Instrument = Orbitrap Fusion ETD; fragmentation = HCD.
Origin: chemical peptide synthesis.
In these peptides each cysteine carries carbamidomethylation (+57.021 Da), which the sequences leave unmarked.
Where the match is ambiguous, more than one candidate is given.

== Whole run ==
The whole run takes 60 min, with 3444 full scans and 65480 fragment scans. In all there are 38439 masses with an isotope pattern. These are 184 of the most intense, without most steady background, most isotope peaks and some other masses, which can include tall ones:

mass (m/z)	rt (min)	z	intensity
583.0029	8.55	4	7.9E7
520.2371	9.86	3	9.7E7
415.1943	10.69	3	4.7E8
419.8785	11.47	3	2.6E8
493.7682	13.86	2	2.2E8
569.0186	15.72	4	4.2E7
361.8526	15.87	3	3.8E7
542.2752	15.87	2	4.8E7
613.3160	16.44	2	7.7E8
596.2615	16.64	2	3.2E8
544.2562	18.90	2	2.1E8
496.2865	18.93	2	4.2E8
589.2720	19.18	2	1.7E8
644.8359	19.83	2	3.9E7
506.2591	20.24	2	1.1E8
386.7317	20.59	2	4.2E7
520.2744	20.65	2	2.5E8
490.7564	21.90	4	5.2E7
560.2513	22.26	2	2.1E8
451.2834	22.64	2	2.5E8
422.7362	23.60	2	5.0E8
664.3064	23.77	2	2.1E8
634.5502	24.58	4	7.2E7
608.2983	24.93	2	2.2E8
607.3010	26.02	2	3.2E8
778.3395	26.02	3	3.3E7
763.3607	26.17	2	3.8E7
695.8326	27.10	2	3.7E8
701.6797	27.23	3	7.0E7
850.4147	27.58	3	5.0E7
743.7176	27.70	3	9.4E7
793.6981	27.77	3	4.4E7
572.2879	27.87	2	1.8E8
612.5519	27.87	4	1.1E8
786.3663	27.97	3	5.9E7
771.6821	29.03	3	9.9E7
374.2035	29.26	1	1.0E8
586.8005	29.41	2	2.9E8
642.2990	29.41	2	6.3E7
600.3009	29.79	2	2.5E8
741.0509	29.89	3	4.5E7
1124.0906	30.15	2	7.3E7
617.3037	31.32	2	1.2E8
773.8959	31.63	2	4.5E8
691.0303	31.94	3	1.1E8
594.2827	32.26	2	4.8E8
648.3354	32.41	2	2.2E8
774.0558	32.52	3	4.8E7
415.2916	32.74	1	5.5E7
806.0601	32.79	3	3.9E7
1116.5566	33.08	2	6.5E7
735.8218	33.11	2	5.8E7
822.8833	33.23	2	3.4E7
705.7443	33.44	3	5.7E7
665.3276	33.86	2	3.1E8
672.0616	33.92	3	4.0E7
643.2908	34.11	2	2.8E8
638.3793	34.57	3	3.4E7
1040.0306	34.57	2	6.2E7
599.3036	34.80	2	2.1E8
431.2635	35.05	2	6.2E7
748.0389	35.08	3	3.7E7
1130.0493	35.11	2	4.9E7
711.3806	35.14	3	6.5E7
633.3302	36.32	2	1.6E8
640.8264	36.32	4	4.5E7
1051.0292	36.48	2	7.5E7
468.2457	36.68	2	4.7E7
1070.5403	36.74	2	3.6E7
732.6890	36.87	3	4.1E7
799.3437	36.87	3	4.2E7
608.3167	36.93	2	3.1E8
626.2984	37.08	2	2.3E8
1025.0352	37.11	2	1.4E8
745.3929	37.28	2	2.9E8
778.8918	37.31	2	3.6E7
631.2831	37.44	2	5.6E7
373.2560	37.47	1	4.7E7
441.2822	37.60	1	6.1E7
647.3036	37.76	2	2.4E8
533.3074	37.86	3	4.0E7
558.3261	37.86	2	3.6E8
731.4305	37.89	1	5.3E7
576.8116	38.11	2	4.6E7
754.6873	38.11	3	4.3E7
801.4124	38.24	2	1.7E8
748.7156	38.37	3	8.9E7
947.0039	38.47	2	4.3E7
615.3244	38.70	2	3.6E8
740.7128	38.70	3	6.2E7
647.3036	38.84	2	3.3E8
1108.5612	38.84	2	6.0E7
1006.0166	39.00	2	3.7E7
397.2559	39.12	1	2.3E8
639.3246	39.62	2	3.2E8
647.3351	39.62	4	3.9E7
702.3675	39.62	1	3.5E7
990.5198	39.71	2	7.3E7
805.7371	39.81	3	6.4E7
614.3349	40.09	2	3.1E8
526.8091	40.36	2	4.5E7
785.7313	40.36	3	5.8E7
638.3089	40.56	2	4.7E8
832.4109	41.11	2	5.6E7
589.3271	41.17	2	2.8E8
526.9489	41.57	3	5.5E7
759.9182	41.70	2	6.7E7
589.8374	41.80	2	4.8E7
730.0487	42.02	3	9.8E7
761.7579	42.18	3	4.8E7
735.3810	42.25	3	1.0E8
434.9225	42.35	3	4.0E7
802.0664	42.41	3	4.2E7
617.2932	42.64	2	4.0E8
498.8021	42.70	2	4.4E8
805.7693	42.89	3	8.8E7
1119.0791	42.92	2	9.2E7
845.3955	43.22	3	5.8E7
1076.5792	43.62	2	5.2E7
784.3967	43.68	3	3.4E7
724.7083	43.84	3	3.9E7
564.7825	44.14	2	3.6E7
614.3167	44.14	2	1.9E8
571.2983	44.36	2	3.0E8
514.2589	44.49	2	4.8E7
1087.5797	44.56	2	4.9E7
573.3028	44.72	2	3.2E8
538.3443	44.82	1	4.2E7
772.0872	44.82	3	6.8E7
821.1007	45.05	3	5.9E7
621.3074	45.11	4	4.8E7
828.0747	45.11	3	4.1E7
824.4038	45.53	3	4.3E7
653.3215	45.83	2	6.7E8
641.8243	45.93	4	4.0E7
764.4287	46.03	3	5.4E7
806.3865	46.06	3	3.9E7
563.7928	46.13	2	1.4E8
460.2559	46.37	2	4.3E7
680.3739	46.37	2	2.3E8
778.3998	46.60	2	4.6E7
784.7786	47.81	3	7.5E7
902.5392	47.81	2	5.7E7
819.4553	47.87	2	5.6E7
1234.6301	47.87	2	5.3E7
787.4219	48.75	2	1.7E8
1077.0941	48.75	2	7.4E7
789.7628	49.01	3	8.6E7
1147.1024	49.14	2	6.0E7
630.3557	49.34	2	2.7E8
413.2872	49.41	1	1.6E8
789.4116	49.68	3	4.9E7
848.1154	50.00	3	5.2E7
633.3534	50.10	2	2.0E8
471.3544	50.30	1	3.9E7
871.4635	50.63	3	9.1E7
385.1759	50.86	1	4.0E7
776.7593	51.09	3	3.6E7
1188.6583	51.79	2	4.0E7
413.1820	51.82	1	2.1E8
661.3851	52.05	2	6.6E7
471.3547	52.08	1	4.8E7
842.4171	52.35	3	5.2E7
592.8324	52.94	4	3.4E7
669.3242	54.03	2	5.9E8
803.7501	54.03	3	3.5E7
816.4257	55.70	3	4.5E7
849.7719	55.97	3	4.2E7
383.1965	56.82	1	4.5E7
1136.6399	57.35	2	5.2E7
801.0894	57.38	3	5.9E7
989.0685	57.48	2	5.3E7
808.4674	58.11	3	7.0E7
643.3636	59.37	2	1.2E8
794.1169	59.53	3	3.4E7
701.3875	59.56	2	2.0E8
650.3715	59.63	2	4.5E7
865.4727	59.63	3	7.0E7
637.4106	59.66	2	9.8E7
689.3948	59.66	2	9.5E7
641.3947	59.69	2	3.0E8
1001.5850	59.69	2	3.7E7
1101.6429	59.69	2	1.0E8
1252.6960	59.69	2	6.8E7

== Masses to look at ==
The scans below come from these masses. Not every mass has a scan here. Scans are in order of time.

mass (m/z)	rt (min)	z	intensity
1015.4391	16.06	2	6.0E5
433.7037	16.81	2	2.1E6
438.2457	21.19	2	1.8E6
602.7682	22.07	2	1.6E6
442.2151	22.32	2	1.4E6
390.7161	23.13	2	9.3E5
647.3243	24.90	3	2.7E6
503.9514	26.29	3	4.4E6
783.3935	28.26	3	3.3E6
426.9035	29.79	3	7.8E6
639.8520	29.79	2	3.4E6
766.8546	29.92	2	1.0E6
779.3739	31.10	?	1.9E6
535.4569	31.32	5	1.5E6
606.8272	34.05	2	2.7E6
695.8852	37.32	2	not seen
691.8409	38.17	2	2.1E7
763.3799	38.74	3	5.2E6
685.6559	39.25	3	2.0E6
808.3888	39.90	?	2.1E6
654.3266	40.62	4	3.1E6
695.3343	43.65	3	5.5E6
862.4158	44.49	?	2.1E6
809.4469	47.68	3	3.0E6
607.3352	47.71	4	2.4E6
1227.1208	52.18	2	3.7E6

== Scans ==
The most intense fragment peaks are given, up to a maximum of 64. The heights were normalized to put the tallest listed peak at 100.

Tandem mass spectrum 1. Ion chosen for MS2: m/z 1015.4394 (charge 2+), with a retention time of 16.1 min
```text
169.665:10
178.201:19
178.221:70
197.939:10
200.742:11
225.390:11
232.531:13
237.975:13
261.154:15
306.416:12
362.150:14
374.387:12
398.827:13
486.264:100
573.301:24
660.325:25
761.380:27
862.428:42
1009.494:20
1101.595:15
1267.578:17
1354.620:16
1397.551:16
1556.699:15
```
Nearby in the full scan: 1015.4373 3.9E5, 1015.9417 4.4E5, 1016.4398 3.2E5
Peaks accounted for: y_2 +NK (261.154), y_4 +PQ (486.264), y_5 +S (573.301), y_6 +S (660.325), y_7 +T (761.380), y_8 +T (862.428), y_9 +F (1009.494), y_12 +GNS (1267.578), y_13 +S (1354.620), y_15 +SD (1556.699)
Interpretation: NSGNTSDSGNSFTTSSPQNK, 99%

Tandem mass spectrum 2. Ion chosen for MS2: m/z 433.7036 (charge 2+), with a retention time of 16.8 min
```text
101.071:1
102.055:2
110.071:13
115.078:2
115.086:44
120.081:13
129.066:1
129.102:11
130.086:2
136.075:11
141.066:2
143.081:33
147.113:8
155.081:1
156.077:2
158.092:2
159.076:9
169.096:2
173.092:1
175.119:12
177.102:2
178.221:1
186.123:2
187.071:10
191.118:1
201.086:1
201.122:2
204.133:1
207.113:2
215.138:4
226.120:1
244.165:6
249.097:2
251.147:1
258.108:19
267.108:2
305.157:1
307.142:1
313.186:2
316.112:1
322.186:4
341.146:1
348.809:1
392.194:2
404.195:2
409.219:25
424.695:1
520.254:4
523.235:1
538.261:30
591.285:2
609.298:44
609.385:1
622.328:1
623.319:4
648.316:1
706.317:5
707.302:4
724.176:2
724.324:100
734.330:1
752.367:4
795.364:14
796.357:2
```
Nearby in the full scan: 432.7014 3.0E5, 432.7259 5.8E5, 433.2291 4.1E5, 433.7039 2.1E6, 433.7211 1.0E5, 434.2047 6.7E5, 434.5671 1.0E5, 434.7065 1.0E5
Peaks accounted for: y_1 +R (175.119), y_2 +F (322.186), y_3 +S (409.219), y_4 +E (538.261), y_5 +A (609.298), y_5²⁺ (305.157), y_6 +D (724.324), y_7 +A (795.364), b_2 +AA (143.081), b_3 +D (258.108), y_1-NH3 (158.092), y_3-NH3 (392.194), y_4-H2O (520.254), y_5-H2O (591.285), y_6-H2O (706.317), y_6-NH3 (707.302), a_2 (115.086), precursor-H2O²⁺ (424.695), int. AD-CO (159.076), int. AE-CO (173.092), int. AD (187.071), int. AE (201.086), int. DAE (316.112), imm E (102.055), imm F (120.081), y_7 M+1 (796.357)
Interpretation: AADAESFR, 99%

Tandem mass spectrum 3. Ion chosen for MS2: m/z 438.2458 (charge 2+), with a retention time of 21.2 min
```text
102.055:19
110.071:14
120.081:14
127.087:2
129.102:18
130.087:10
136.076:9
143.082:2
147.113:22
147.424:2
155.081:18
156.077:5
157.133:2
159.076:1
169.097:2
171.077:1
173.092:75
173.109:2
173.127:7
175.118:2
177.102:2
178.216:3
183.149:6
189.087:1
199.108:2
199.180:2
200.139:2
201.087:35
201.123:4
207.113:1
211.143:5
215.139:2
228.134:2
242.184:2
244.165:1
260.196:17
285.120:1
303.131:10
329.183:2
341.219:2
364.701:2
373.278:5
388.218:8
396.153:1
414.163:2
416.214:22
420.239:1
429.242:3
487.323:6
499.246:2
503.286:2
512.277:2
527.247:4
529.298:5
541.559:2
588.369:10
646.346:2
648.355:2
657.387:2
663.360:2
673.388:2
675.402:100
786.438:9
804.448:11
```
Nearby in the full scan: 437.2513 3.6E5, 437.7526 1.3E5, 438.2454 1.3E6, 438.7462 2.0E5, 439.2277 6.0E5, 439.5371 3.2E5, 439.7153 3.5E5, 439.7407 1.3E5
Peaks accounted for: y_1 +K (147.113), y_2 +L (260.196), y_3 +I (373.278), y_4 +N (487.323), y_4²⁺ (244.165), y_5 +T (588.369), y_6 +S (675.402), y_7 +E (804.448), b_2 +AE (201.087), y_1-H2O (129.102), y_1-NH3 (130.087), y_2-H2O (242.184), y_6-H2O (657.387), y_7-H2O (786.438), a_2 (173.092), precursor-H2O²⁺ (429.242), int. ST-H2O (171.077), int. ST (189.087), int. NI-CO (200.139), int. NI (228.134), int. STN-H2O (285.120), int. STN (303.131), int. TNI (329.183), int. NIL (341.219), int. STNI (416.214), imm E (102.055)
Interpretation: AESTNILK, 99%

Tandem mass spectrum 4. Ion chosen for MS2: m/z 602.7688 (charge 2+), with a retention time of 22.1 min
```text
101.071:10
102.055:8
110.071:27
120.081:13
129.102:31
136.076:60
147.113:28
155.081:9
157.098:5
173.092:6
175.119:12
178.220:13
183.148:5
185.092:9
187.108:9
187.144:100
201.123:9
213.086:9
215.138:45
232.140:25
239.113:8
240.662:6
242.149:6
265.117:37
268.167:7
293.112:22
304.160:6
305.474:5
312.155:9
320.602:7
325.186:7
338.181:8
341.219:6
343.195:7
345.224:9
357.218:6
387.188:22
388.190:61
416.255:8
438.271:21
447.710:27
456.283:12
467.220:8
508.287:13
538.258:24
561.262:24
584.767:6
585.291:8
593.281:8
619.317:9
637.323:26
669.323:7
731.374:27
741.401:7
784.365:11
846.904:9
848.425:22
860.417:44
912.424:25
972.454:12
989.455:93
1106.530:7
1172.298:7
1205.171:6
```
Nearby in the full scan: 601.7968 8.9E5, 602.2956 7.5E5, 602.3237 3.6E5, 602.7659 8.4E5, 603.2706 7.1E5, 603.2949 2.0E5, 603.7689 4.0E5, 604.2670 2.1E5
Peaks accounted for: y_1 +R (175.119), y_2 +G (232.140), y_3 +L (345.224), y_4 +Y (508.287), y_6 +M[Oxidation]E (784.365), y_7 +Q (912.424), b_2 +YE (293.112), y_5-H2O (619.317), y_7-CH4SO (848.425), y_7-H2O²⁺ (447.710), a_2 (265.117), imm Q (101.071), imm E (102.055), imm Y (136.076)
Interpretation: YEQM[Oxidation]EYLGR, 99%

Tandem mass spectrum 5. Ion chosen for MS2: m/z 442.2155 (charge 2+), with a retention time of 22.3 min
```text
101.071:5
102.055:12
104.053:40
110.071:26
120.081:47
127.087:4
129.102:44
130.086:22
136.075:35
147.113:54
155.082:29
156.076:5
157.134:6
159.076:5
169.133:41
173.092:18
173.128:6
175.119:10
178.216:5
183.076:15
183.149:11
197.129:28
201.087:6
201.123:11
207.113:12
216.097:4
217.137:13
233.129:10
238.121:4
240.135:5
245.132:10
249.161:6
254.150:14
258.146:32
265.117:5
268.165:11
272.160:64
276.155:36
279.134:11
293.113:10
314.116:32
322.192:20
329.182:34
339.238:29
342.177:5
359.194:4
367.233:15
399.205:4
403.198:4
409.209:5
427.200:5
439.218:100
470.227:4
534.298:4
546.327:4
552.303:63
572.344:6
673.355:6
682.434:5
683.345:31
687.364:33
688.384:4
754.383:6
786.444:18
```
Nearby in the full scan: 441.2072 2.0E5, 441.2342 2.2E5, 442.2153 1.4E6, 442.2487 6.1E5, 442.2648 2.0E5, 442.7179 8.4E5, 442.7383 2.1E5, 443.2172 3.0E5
Peaks accounted for: y_1 +K (147.113), y_2 +E (276.155), y_3 +Y (439.218), y_4 +L (552.303), y_5 +M (683.345), y_5²⁺ (342.177), y_6 +A (754.383), b_2 +EA (201.087), y_1-H2O (129.102), y_1-NH3 (130.086), y_2-H2O (258.146), y_4-H2O (534.298), b_2-H2O (183.076), b_3-H2O (314.116), b_4-H2O (427.200), a_1 (102.055), a_2 (173.092), int. ML-CO (217.137), int. ML (245.132), int. YE-CO (265.117), int. YE (293.113), imm M (104.053), imm Y (136.075)
Interpretation: EAMLYEK, 99%

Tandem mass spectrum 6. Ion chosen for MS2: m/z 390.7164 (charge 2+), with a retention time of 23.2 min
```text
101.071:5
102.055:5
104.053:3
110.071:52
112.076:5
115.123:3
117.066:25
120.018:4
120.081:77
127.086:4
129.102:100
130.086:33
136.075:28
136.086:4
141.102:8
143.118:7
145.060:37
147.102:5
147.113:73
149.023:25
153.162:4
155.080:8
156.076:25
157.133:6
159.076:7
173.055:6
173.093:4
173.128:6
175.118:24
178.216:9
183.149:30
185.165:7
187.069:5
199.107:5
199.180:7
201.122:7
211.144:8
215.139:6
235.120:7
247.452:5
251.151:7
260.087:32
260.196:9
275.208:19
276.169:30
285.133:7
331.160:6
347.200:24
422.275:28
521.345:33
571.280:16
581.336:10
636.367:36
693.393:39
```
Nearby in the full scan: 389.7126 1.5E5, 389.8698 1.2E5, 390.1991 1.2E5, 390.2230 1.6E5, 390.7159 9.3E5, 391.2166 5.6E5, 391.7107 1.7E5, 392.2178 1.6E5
Peaks accounted for: y_1 +K (147.113), y_2 +K (275.208), y_3 +F (422.275), y_4 +V (521.345), y_5 +D (636.367), y_6 +G (693.393), y_6²⁺ (347.200), b_2 +SG (145.060), b_3 +D (260.087), y_1-H2O (129.102), y_1-NH3 (130.086), a_2 (117.066), int. GD (173.055), int. FK (276.169), imm F (120.081)
Interpretation: SGDVFKK, 99%

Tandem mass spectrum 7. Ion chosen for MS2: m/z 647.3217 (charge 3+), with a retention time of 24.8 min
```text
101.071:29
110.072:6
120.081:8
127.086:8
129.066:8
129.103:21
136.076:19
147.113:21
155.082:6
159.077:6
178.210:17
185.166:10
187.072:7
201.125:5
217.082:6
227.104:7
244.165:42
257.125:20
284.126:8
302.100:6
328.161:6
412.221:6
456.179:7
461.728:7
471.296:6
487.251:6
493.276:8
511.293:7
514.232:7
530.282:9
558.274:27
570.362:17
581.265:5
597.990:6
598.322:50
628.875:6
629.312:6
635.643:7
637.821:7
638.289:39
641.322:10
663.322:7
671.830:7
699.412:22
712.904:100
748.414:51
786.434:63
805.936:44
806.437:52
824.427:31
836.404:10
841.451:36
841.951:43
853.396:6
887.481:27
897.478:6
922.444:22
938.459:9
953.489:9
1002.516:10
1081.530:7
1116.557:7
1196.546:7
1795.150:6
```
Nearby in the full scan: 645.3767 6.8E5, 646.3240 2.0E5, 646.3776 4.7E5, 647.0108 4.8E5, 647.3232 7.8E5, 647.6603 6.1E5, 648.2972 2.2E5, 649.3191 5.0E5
Peaks accounted for: y_1 +K (147.113), y_2 +P (244.165), y_4 +NL (471.296), y_5 +V (570.362), y_6 +E (699.412), y_7 +S (786.434), y_8 +T (887.481), y_9 +D (1002.516), y_10 +N (1116.557), y_12²⁺ +PE (671.830), b_2 +GP (155.082), b_3 +E (284.126), b_4 +K (412.221), b_5 +V (511.293), b_6 +S (598.322), b_8 +PE (824.427), b_9 +N (938.459), y_1-H2O (129.103), y_12-NH3²⁺ (663.322), b_5-H2O (493.276), a_2 (127.086), precursor-H2O³⁺ (641.322), int. PEND (456.179)
Interpretation: GPEKVSPENDTSEVNLPK, 90%

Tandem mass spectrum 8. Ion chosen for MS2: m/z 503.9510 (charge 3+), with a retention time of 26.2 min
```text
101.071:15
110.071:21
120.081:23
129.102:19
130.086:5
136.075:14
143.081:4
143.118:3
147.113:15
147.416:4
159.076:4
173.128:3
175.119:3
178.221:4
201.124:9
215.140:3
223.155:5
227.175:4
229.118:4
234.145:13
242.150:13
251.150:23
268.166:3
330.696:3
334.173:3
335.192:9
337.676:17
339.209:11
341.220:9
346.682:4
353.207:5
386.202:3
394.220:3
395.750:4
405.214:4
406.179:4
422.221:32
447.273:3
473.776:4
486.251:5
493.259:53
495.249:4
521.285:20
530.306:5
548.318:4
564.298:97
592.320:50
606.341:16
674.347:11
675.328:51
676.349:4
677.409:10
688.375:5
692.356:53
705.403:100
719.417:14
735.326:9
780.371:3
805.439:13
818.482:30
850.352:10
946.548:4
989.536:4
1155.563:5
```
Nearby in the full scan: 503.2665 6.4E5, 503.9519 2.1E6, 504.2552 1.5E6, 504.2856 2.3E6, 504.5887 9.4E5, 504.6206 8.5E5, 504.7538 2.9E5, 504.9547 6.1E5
Peaks accounted for: y_1 +K (147.113), y_2 +S (234.145), y_3 +T (335.192), y_5 +AS (493.259), y_6 +A (564.298), y_7 +Q (692.356), y_7²⁺ (346.682), y_8 +L (805.439), b_5 (521.285), b_6 +A (592.320), b_7 +L (705.403), b_7²⁺ (353.207), b_8 +L (818.482), b_9 +Q (946.548), b_9²⁺ (473.776), y_1-H2O (129.102), y_1-NH3 (130.086), y_7-H2O (674.347), y_7-NH3 (675.328), y_7-H2O²⁺ (337.676), y_8-H2O²⁺ (394.220), b_7-NH3 (688.375), a_2 (143.118), a_7 (677.409), int. AA (143.081), int. AS (159.076), int. LL (227.175), int. LQ (242.150), imm Q (101.071), imm H (110.071)
Interpretation: VANHVALLQAASTSK, 99%

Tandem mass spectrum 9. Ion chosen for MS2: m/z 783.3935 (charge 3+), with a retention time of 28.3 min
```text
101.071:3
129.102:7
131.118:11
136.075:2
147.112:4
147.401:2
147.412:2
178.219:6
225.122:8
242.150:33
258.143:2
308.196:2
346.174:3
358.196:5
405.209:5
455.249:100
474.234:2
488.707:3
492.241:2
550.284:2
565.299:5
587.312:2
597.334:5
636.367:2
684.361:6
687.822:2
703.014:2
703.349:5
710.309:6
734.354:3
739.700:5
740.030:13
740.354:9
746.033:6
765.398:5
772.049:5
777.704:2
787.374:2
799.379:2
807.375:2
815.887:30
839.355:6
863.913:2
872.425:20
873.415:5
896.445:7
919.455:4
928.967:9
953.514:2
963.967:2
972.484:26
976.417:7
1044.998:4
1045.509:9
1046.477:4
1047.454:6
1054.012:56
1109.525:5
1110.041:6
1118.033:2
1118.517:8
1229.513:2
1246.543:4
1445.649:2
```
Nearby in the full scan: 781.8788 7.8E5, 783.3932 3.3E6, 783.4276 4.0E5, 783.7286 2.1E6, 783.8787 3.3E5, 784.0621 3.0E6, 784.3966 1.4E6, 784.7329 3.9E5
Peaks accounted for: y_1 +K (147.112), y_5 (550.284), y_6 +C (710.309), y_7 +E (839.355), y_8 +H (976.417), y_8²⁺ (488.707), y_9 +A (1047.454), y_11 +QA (1246.543), y_12²⁺ +K (687.822), y_13 +A (1445.649), y_14²⁺ +Q (787.374), y_15²⁺ +G (815.887), y_16²⁺ +L (872.425), y_17²⁺ +L (928.967), y_18²⁺ +S (972.484), y_19²⁺ +Y (1054.012), y_19³⁺ (703.014), y_20²⁺ +Q (1118.033), b_2 +IQ (242.150), b_3 +Y (405.209), b_4 +S (492.241), y_1-H2O (129.102), y_2-NH3 (258.143), y_11-NH3 (1229.513), y_15-NH3²⁺ (807.375), y_16-NH3²⁺ (863.913), y_18-NH3²⁺ (963.967), y_19-H2O²⁺ (1044.998), y_19-NH3²⁺ (1045.509), y_20-NH3²⁺ (1109.525), b_2-NH3 (225.122), b_4-H2O (474.234), b_5-H2O (587.312), precursor-NH3³⁺ (777.704), imm Q (101.071), imm Y (136.075), y_19³⁺ M+1 (703.349), y_20-NH3²⁺ M+1 (1110.041)
Interpretation: IQYSLLGQAKQAAHECSTSQK, 99%

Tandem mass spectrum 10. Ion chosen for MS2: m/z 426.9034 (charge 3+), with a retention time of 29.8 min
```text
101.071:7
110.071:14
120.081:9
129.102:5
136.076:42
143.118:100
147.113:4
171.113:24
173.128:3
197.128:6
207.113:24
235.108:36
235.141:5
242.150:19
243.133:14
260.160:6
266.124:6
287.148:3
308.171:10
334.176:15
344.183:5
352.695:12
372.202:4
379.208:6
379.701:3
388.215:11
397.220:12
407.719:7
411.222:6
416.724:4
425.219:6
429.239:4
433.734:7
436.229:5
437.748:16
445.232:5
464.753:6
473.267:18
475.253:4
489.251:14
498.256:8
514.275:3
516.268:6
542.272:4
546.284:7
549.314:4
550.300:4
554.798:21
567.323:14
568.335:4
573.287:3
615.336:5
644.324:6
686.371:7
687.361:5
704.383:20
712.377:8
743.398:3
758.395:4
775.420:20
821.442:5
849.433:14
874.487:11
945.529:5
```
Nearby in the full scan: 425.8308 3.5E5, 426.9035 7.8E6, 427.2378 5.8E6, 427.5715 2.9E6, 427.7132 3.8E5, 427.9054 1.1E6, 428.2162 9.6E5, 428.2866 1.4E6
Peaks accounted for: y_2 +QL (260.160), y_3 +H (397.220), y_5 +GL (567.323), y_6 +H (704.383), y_6²⁺ (352.695), y_7 +A (775.420), y_7²⁺ (388.215), y_8 +V (874.487), y_8²⁺ (437.748), y_9 +A (945.529), y_9²⁺ (473.267), y_10²⁺ +Y (554.798), b_2 +AV (171.113), b_3 +Y (334.176), b_7 (712.377), y_2-H2O (242.150), y_2-NH3 (243.133), y_3-H2O (379.208), y_5-NH3 (550.300), y_6-NH3 (687.361), y_6-NH3²⁺ (344.183), y_7-NH3 (758.395), y_7-NH3²⁺ (379.701), y_8-NH3²⁺ (429.239), y_9-NH3²⁺ (464.753), y_10-NH3²⁺ (546.284), a_2 (143.118), int. YA-CO (207.113), int. YA (235.108), int. HQ (266.124), int. VAH (308.171), int. GLHQ (436.229), int. HGLH (445.232), imm Q (101.071), imm H (110.071), imm Y (136.076), y_5 M+1 (568.335)
Interpretation: AVYAVAHGLHQL, 99%

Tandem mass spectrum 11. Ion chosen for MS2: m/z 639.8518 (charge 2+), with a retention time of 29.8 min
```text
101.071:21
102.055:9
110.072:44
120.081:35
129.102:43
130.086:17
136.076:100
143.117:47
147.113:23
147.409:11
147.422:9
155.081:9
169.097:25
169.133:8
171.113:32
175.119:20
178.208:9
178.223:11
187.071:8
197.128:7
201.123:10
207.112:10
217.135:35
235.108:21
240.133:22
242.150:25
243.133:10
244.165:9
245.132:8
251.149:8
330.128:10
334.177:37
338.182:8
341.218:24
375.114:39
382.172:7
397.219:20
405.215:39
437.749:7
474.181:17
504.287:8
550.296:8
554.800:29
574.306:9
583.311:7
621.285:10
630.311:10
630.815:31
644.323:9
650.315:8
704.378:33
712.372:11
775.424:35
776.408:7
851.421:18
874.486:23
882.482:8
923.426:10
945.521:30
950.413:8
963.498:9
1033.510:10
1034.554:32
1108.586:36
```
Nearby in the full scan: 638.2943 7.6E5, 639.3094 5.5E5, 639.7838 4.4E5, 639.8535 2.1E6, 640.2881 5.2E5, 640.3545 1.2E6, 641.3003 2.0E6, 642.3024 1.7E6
Same neutral mass as scan 10, in a different charge state and at about the same time. The peaks in common include that scan's b_7, y_3, y_6, y_7, y_8, y_8²⁺, y_9 and y_10²⁺.
Peaks accounted for: y_3 +HQL (397.219), y_6 +HGL (704.378), y_7 +A (775.424), y_8 +V (874.486), y_8²⁺ (437.749), y_9 +A (945.521), y_10 +Y (1108.586), y_10²⁺ (554.800), b_2 +AV (171.113), b_3 +Y (334.177), b_4 +A (405.215), b_5 +V (504.287), b_7 +AH (712.372), b_9 +GL (882.482), b_11²⁺ +HQ (574.306), y_2-H2O (242.150), y_2-NH3 (243.133), y_5-NH3 (550.296), a_2 (143.117), int. YA-CO (207.112), int. YA (235.108), int. LH (251.149), imm Q (101.071), imm H (110.072), imm Y (136.076)
Interpretation: AVYAVAHGLHQL, 99%

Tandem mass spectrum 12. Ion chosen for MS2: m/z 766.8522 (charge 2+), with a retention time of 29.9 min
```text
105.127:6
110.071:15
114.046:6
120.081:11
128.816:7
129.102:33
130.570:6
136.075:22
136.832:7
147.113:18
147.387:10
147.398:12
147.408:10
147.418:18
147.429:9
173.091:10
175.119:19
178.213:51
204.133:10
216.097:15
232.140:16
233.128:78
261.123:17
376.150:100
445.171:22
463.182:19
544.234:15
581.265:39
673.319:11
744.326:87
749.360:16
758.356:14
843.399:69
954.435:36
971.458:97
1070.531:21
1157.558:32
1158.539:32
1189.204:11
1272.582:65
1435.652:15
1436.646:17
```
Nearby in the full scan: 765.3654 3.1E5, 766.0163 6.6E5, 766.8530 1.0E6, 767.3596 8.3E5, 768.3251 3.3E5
Peaks accounted for: y_1 +R (175.119), y_2 +G (232.140), y_5 +GYE (581.265), y_6 +Y (744.326), y_7 +V (843.399), y_8 +Q (971.458), y_9 +V (1070.531), y_10 +S (1157.558), y_11 +D (1272.582), y_12 +Y (1435.652), b_2 +PY (261.123), b_3 +D (376.150), b_4 +S (463.182), y_8-NH3 (954.435), b_4-H2O (445.171), a_2 (233.128), imm Y (136.075), y_12 M+1 (1436.646)
Interpretation: PYDSVQVYGYEGR, 99%

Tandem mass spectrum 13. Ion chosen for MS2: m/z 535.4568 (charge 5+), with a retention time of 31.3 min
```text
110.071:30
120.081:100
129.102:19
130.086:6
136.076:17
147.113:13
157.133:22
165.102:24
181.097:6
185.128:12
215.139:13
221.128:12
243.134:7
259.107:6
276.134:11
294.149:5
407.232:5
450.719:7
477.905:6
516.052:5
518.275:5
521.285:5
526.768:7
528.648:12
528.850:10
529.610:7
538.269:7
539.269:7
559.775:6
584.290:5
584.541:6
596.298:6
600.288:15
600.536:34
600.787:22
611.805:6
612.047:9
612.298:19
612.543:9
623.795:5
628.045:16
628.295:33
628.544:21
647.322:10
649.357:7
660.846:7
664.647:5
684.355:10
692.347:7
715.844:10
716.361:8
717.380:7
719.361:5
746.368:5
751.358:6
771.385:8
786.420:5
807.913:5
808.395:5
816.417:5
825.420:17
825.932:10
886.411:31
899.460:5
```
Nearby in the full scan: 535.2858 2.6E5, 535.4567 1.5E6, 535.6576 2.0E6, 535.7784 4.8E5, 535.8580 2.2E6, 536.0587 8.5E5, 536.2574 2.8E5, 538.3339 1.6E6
Peaks accounted for: y_1 +K (147.113), y_2 +M[Oxidation] (294.149), y_3 +I (407.232), y_5 +LE (649.357), y_6 +H (786.420), y_9²⁺ +YCL (611.805), y_10²⁺ +A (647.322), y_11²⁺ +H (715.844), y_12²⁺ +A (751.358), y_13²⁺ +L (807.913), y_17³⁺ (692.347), b_2 +FQ (276.134), y_1-H2O (129.102), y_1-NH3 (130.086), y_12-CH4SO²⁺ (719.361), b_2-NH3 (259.107), imm H (110.071), imm F (120.081), imm Y (136.076)
Interpretation: FQYCHSHVLAHAYCLHLEIM[Oxidation]K, 99%

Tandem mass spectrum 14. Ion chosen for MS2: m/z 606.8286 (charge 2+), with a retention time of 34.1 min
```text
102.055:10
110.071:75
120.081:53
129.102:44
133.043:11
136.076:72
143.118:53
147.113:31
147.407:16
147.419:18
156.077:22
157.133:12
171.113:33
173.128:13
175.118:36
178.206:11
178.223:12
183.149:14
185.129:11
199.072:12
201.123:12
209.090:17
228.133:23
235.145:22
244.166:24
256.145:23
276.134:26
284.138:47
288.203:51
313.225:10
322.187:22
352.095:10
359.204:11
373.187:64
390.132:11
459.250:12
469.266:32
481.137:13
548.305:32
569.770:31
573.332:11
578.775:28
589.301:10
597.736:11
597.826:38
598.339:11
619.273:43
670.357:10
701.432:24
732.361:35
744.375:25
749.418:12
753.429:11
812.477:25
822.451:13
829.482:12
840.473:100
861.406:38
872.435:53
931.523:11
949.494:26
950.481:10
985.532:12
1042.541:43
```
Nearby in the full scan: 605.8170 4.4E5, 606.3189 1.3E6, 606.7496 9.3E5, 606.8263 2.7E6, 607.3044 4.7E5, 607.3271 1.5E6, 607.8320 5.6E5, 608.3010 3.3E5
Peaks accounted for: y_2 +WA (276.134), y_3 +P (373.187), y_6 +RQS (744.375), y_7 +Q (872.435), y_8 +L (985.532), y_9 +G (1042.541), b_2 +GL (171.113), b_3 +G (228.133), b_5 +LQ (469.266), b_7 +RQ (753.429), b_8 +S (840.473), b_8-H2O (822.451), a_2 (143.118), a_8 (812.477), precursor-H2O²⁺ (597.826)
Interpretation: GLGLQRQSPWA, 99%

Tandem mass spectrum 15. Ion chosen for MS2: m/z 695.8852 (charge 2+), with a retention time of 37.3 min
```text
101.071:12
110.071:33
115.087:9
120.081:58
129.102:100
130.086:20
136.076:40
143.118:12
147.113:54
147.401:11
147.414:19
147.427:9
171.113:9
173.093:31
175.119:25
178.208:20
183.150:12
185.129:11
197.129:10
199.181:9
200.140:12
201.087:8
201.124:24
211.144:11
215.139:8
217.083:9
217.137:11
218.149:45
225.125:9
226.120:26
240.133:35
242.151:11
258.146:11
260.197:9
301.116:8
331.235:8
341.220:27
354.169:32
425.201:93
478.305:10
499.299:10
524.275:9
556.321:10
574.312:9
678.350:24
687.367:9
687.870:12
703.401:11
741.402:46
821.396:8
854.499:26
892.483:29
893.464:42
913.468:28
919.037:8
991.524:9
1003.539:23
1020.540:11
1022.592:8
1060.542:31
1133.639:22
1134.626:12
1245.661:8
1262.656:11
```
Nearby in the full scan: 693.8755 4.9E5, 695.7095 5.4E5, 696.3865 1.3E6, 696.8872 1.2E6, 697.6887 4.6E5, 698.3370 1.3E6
Peaks accounted for: y_1 +K (147.113), y_2 +A (218.149), y_3 +I (331.235), y_4 +F (478.305), y_8 (892.483), y_9 +Q (1020.540), y_10 +L (1133.639), y_11 +E (1262.656), b_2 +KE (258.146), b_4 +LQ (499.299), b_5 +G (556.321), b_8 +LED (913.468), b_9 +F (1060.542), y_1-H2O (129.102), y_1-NH3 (130.086), y_2-H2O (200.140), y_2-NH3 (201.124), y_9-NH3 (1003.539), y_11-NH3 (1245.661), b_2-H2O (240.133), precursor-NH3²⁺ (687.367), imm Q (101.071), imm F (120.081), precursor-NH3²⁺ M+1 (687.870), y_10 M+1 (1134.626)
Interpretation: KELQGLEDFIAK, 99%

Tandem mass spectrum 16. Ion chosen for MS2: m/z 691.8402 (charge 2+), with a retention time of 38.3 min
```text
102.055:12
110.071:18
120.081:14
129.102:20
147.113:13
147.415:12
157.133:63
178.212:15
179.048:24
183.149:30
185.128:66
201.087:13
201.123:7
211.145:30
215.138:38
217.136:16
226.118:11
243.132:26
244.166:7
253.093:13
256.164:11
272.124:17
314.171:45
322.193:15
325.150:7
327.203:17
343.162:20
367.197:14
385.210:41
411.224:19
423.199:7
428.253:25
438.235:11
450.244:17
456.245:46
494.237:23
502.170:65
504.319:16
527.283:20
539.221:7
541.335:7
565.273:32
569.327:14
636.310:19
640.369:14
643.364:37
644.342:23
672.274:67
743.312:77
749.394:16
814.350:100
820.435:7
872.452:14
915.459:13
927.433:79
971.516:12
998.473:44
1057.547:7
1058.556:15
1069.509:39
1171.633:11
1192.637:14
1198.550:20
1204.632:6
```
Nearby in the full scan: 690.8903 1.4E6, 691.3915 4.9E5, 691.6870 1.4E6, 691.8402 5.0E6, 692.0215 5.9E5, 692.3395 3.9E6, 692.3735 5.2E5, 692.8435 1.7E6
Peaks accounted for: y_1 +C (179.048), y_4 +HDA (502.170), y_6 +GL (672.274), y_7 +A (743.312), y_8 +A (814.350), y_9 +L (927.433), y_10 +A (998.473), y_11 +A (1069.509), y_12 +E (1198.550), b_2 +AL (185.128), b_3 +E (314.171), b_4 +A (385.210), b_5 +A (456.245), b_6 +L (569.327), b_7 +A (640.369), b_13 (1204.632), b_4-H2O (367.197), b_5-H2O (438.235), a_2 (157.133), a_5 (428.253), a_6 (541.335), int. EA (201.087), int. LE-CO (215.138), int. LE (243.132), int. HD (253.093), int. AAL (256.164), int. EAA (272.124), int. AALA (327.203), int. GLHD (423.199), imm E (102.055), imm H (110.071)
Interpretation: ALEAALAAGLHDAC, 99%

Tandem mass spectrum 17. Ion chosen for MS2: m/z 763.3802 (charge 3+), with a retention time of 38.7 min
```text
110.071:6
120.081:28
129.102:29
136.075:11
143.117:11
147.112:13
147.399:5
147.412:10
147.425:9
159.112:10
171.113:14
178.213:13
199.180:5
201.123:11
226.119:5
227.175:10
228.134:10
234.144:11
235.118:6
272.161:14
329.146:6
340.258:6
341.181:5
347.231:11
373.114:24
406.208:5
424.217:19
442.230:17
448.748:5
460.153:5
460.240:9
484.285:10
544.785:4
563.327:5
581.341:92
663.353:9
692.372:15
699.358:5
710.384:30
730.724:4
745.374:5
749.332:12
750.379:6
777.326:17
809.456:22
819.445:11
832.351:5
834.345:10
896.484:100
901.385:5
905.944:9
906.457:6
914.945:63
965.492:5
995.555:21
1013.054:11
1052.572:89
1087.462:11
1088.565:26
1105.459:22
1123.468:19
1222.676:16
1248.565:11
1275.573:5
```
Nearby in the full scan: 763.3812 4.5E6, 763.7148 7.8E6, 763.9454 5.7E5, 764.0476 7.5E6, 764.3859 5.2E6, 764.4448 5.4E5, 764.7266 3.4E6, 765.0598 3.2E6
Peaks accounted for: y_1 +K (147.112), y_2 +S (234.144), y_3 +L (347.231), y_4 +H (484.285), y_5 +P (581.341), y_6 +E (710.384), y_7 +V (809.456), y_8 +S (896.484), y_8²⁺ (448.748), y_9 +V (995.555), y_10 +G (1052.572), y_12 +GI (1222.676), y_17²⁺ (914.945), b_2 +LG (171.113), b_3 +T (272.161), b_5 +ST (460.240), b_8 +PCD (832.351), b_11 +SFG (1123.468), y_1-H2O (129.102), y_5-H2O (563.327), y_6-H2O (692.372), y_17-H2O²⁺ (905.944), b_4-H2O (341.181), b_5-H2O (442.230), b_9-H2O (901.385), b_11-H2O (1105.459), b_13-H2O (1275.573), a_2 (143.117), int. LS (201.123), int. GIG (228.134), int. PH (235.118), int. PCD (373.114), int. PCDS (460.153), imm H (110.071), imm F (120.081), y_17-H2O²⁺ M+1 (906.457)
Interpretation: LGTSTPCDSFGIGVSVEPHLSK, 99%

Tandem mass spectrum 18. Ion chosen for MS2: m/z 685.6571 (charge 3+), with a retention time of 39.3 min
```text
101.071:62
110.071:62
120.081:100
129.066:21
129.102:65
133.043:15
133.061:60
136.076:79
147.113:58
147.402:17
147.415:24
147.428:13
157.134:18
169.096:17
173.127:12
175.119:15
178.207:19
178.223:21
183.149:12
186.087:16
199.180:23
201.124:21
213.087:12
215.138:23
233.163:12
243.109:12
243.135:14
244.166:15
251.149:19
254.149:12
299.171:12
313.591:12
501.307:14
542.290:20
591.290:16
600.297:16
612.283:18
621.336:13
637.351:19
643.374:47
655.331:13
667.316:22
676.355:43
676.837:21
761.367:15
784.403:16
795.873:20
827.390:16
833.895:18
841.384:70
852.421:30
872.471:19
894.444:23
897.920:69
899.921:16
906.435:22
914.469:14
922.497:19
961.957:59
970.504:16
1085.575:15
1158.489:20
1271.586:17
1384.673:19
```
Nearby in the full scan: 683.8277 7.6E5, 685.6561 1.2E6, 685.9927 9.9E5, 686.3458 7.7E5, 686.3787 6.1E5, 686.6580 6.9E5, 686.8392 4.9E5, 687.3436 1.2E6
Peaks accounted for: y_2 +GG (133.061), y_15²⁺ (899.921), b_2 +AG (129.066), b_10 (1158.489), b_11 +L (1271.586), b_12 +L (1384.673), b_13²⁺ +H (761.367), b_14²⁺ +C (841.384), b_15²⁺ +L (897.920), b_16²⁺ +Q (961.957), y_3-H2O (243.109), a_2 (101.071), int. LQG (299.171), imm H (110.071), imm F (120.081), imm C(cam) (133.043)
Interpretation: AGQESQHCFLLLHCLQGG, 99%

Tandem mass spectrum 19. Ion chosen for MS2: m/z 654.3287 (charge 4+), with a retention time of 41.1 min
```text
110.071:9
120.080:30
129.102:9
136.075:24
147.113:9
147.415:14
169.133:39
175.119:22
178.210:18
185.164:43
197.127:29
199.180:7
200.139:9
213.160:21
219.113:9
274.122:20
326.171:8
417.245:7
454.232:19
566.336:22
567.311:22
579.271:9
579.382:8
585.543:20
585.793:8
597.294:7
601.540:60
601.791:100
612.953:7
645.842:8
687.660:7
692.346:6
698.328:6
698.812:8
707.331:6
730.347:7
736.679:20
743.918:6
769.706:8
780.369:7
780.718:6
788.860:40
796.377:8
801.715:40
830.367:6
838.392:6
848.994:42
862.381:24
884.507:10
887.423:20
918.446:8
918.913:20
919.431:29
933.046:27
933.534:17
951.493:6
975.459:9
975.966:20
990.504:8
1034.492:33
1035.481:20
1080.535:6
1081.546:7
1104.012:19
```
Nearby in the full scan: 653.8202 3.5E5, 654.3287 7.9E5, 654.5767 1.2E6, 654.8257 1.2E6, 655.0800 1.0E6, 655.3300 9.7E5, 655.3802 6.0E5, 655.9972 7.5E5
Peaks accounted for: nothing assigned
Interpretation: no peptide assigned

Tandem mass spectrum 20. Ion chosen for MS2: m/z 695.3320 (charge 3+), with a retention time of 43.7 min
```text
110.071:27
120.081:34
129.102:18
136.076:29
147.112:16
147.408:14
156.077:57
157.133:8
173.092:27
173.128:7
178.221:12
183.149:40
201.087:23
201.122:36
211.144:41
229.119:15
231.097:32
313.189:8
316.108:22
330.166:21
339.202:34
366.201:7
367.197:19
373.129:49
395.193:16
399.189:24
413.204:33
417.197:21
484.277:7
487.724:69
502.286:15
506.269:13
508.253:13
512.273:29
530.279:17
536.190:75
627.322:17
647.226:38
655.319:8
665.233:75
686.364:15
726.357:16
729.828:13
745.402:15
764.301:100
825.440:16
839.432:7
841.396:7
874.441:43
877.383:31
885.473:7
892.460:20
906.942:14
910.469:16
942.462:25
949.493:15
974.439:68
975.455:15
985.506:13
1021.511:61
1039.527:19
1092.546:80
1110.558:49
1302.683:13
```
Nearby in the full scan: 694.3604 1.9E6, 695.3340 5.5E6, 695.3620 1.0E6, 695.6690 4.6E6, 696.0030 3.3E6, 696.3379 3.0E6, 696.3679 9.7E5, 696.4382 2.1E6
Peaks accounted for: y_1 +H (156.077), y_2 +C (316.108), y_3 +G (373.129), y_4 +Y (536.190), y_5 +E (665.233), y_6 +V (764.301), y_7 +L (877.383), y_8 +P (974.439), y_8²⁺ (487.724), y_12²⁺ (729.828), y_15²⁺ +IQL (906.942), y_16²⁺ +A (942.462), b_2 +EA (201.087), b_8 (892.460), b_9 +F (1039.527), b_10 +A (1110.558), y_5-H2O (647.226), y_14-H2O²⁺ (841.396), b_4-H2O (367.197), b_7-H2O (745.402), b_8-H2O (874.441), b_9-H2O (1021.511), b_10-H2O (1092.546), b_12-H2O (1302.683), a_2 (173.092), int. PL-CO (183.149), int. VE-CO (201.122), int. PL (211.144), int. VE (229.119), int. AIQ (313.189), int. QLHE (508.253), imm H (110.071), imm F (120.081), imm Y (136.076), y_8 M+1 (975.455)
Interpretation: EAAIQLHEFAPLVEYGCH, 90%

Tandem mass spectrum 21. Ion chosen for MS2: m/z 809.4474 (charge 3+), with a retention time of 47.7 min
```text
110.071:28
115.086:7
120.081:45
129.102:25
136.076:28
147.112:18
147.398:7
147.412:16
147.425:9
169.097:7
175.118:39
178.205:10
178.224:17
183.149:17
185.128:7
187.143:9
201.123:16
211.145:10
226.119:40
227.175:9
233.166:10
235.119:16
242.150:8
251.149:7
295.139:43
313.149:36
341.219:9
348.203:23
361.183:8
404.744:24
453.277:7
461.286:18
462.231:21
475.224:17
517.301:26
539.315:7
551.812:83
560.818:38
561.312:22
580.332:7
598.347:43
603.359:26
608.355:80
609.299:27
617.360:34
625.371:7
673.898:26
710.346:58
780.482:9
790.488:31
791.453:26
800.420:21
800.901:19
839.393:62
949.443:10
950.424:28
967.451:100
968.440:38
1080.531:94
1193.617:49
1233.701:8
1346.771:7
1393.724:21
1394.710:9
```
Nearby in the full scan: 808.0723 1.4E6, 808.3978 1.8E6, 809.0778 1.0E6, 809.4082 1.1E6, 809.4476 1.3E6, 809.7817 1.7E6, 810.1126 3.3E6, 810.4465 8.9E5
Peaks accounted for: y_1 +R (175.118), y_3 +AD (361.183), y_4 +T (462.231), y_5 +F (609.299), y_6 +T (710.346), y_7 +E (839.393), y_8 +Q (967.451), y_9 +L (1080.531), y_10 +L (1193.617), y_12 +SL (1393.724), b_2 +HP (235.119), b_3 +L (348.203), b_5 +HL (598.347), b_7²⁺ +PI (404.744), b_8²⁺ +P (453.277), b_9²⁺ +Q (517.301), b_10²⁺ +S (560.818), b_11 +L (1233.701), b_11²⁺ (617.360), b_12 +L (1346.771), b_12²⁺ (673.898), y_8-H2O (949.443), y_8-NH3 (950.424), y_8-H2O²⁺ (475.224), b_5-H2O (580.332), b_10-H2O²⁺ (551.812), b_11-H2O²⁺ (608.355), int. PL-CO (183.149), int. SL (201.123), int. PL (211.145), int. PQ (226.119), int. LL (227.175), int. LQ (242.150), int. LH (251.149), int. PQS-H2O (295.139), int. PQS (313.149), int. PLHL (461.286), int. PQSLL (539.315), imm H (110.071), imm F (120.081), b_10²⁺ M+1 (561.312), y_8 M+1 (968.440), y_12 M+1 (1394.710)
Interpretation: HPLHLPIPQSLLLQETFTADR, 98%

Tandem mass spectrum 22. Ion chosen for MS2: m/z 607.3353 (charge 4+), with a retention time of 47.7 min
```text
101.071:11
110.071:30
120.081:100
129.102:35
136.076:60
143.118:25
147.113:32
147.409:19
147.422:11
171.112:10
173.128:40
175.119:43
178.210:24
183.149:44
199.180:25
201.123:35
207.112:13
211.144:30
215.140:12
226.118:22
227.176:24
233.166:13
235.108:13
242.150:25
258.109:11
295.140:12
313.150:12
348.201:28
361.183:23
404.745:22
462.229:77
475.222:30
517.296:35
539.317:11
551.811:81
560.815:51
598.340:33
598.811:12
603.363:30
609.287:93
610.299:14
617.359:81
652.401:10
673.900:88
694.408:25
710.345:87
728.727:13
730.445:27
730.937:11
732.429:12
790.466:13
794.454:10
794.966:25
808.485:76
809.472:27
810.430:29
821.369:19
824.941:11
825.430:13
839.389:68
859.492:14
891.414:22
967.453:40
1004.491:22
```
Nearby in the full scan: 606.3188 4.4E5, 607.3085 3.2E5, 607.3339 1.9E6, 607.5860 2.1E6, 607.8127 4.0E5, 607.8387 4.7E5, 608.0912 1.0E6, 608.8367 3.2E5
The same neutral mass as scan 21, in a different charge state and at about the same time. Recurring here: scan 21's b_12²⁺, y_1, y_3, y_4, y_5, y_6, y_7 and y_8.
Peaks accounted for: y_1 +R (175.119), y_3 +AD (361.183), y_4 +T (462.229), y_5 +F (609.287), y_6 +T (710.345), y_7 +E (839.389), y_8 +Q (967.453), b_3 +HPL (348.201), b_5 +HL (598.340), b_7 +PI (808.485), b_7²⁺ (404.745), b_9²⁺ +PQ (517.296), b_10²⁺ +S (560.815), b_11²⁺ +L (617.359), b_12²⁺ +L (673.900), b_13²⁺ +L (730.445), y_7-H2O (821.369), y_8-H2O²⁺ (475.222), b_7-H2O (790.466), b_10-H2O²⁺ (551.811), int. SL-CO (173.128), int. PL-CO (183.149), int. LL-CO (199.180), int. SL (201.123), int. PL (211.144), int. PQ (226.118), int. LL (227.176), int. LQ (242.150), int. QE (258.109), int. PQS-H2O (295.140), int. PQS (313.150), int. PQSLL (539.317), int. PQSLLL (652.401), imm Q (101.071), imm H (110.071), imm F (120.081), y_5 M+1 (610.299), b_13²⁺ M+1 (730.937)
Interpretation: HPLHLPIPQSLLLQETFTADR, 99%

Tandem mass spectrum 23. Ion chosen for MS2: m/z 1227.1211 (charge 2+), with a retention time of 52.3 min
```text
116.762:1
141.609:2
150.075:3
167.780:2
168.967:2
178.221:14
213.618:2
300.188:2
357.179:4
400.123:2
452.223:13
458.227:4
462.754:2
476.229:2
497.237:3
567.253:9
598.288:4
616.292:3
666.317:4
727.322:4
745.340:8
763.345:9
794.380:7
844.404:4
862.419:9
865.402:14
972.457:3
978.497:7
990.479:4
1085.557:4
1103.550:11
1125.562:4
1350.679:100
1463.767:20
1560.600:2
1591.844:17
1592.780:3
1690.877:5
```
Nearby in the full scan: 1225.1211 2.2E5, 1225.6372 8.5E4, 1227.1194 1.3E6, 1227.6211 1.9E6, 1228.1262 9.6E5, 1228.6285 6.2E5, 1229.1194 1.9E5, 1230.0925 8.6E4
Peaks accounted for: y_3 +NYR (452.223), y_4 +D (567.253), y_5 +V (666.317), y_6 +Q (794.380), y_7 +A (865.402), y_8 +L (978.497), y_9 +F (1125.562), y_11 +PQ (1350.679), y_12 +L (1463.767), y_13 +Q (1591.844), y_14 +V (1690.877), b_5 (476.229), b_8 +SAE (763.345), b_9 +V (862.419), b_10 +Q (990.479), b_11 +L (1103.550), b_4-H2O (357.179), b_5-H2O (458.227), b_7-H2O (616.292), b_8-H2O (745.340), b_9-H2O (844.404), b_10-H2O (972.457), b_11-H2O (1085.557)
Interpretation: SSSLTSAEVQLPQFLAQVDNYR, 99%

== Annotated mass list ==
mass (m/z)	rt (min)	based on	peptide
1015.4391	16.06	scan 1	NSGNTSDSGNSFTTSSPQNK
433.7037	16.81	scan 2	AADAESFR
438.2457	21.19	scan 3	AESTNILK
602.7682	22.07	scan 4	YEQM[Oxidation]EYLGR
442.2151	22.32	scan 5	EAMLYEK
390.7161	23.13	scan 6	SGDVFKK
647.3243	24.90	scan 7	GPEKVSPENDTSEVNLPK
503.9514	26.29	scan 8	VANHVALLQAASTSK
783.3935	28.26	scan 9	IQYSLLGQAKQAAHECSTSQK
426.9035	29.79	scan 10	AVYAVAHGLHQL
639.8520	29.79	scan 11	AVYAVAHGLHQL
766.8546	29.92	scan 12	PYDSVQVYGYEGR
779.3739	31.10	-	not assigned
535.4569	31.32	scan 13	FQYCHSHVLAHAYCLHLEIM[Oxidation]K
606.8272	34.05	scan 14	GLGLQRQSPWA
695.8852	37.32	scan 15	KELQGLEDFIAK
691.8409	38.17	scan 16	ALEAALAAGLHDAC
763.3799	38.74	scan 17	LGTSTPCDSFGIGVSVEPHLSK
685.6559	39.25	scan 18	AGQESQHCFLLLHCLQGG
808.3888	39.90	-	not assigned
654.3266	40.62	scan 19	not assigned
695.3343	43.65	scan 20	EAAIQLHEFAPLVEYGCH
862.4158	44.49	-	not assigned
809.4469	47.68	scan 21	HPLHLPIPQSLLLQETFTADR
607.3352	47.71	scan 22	HPLHLPIPQSLLLQETFTADR
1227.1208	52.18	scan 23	SSSLTSAEVQLPQFLAQVDNYR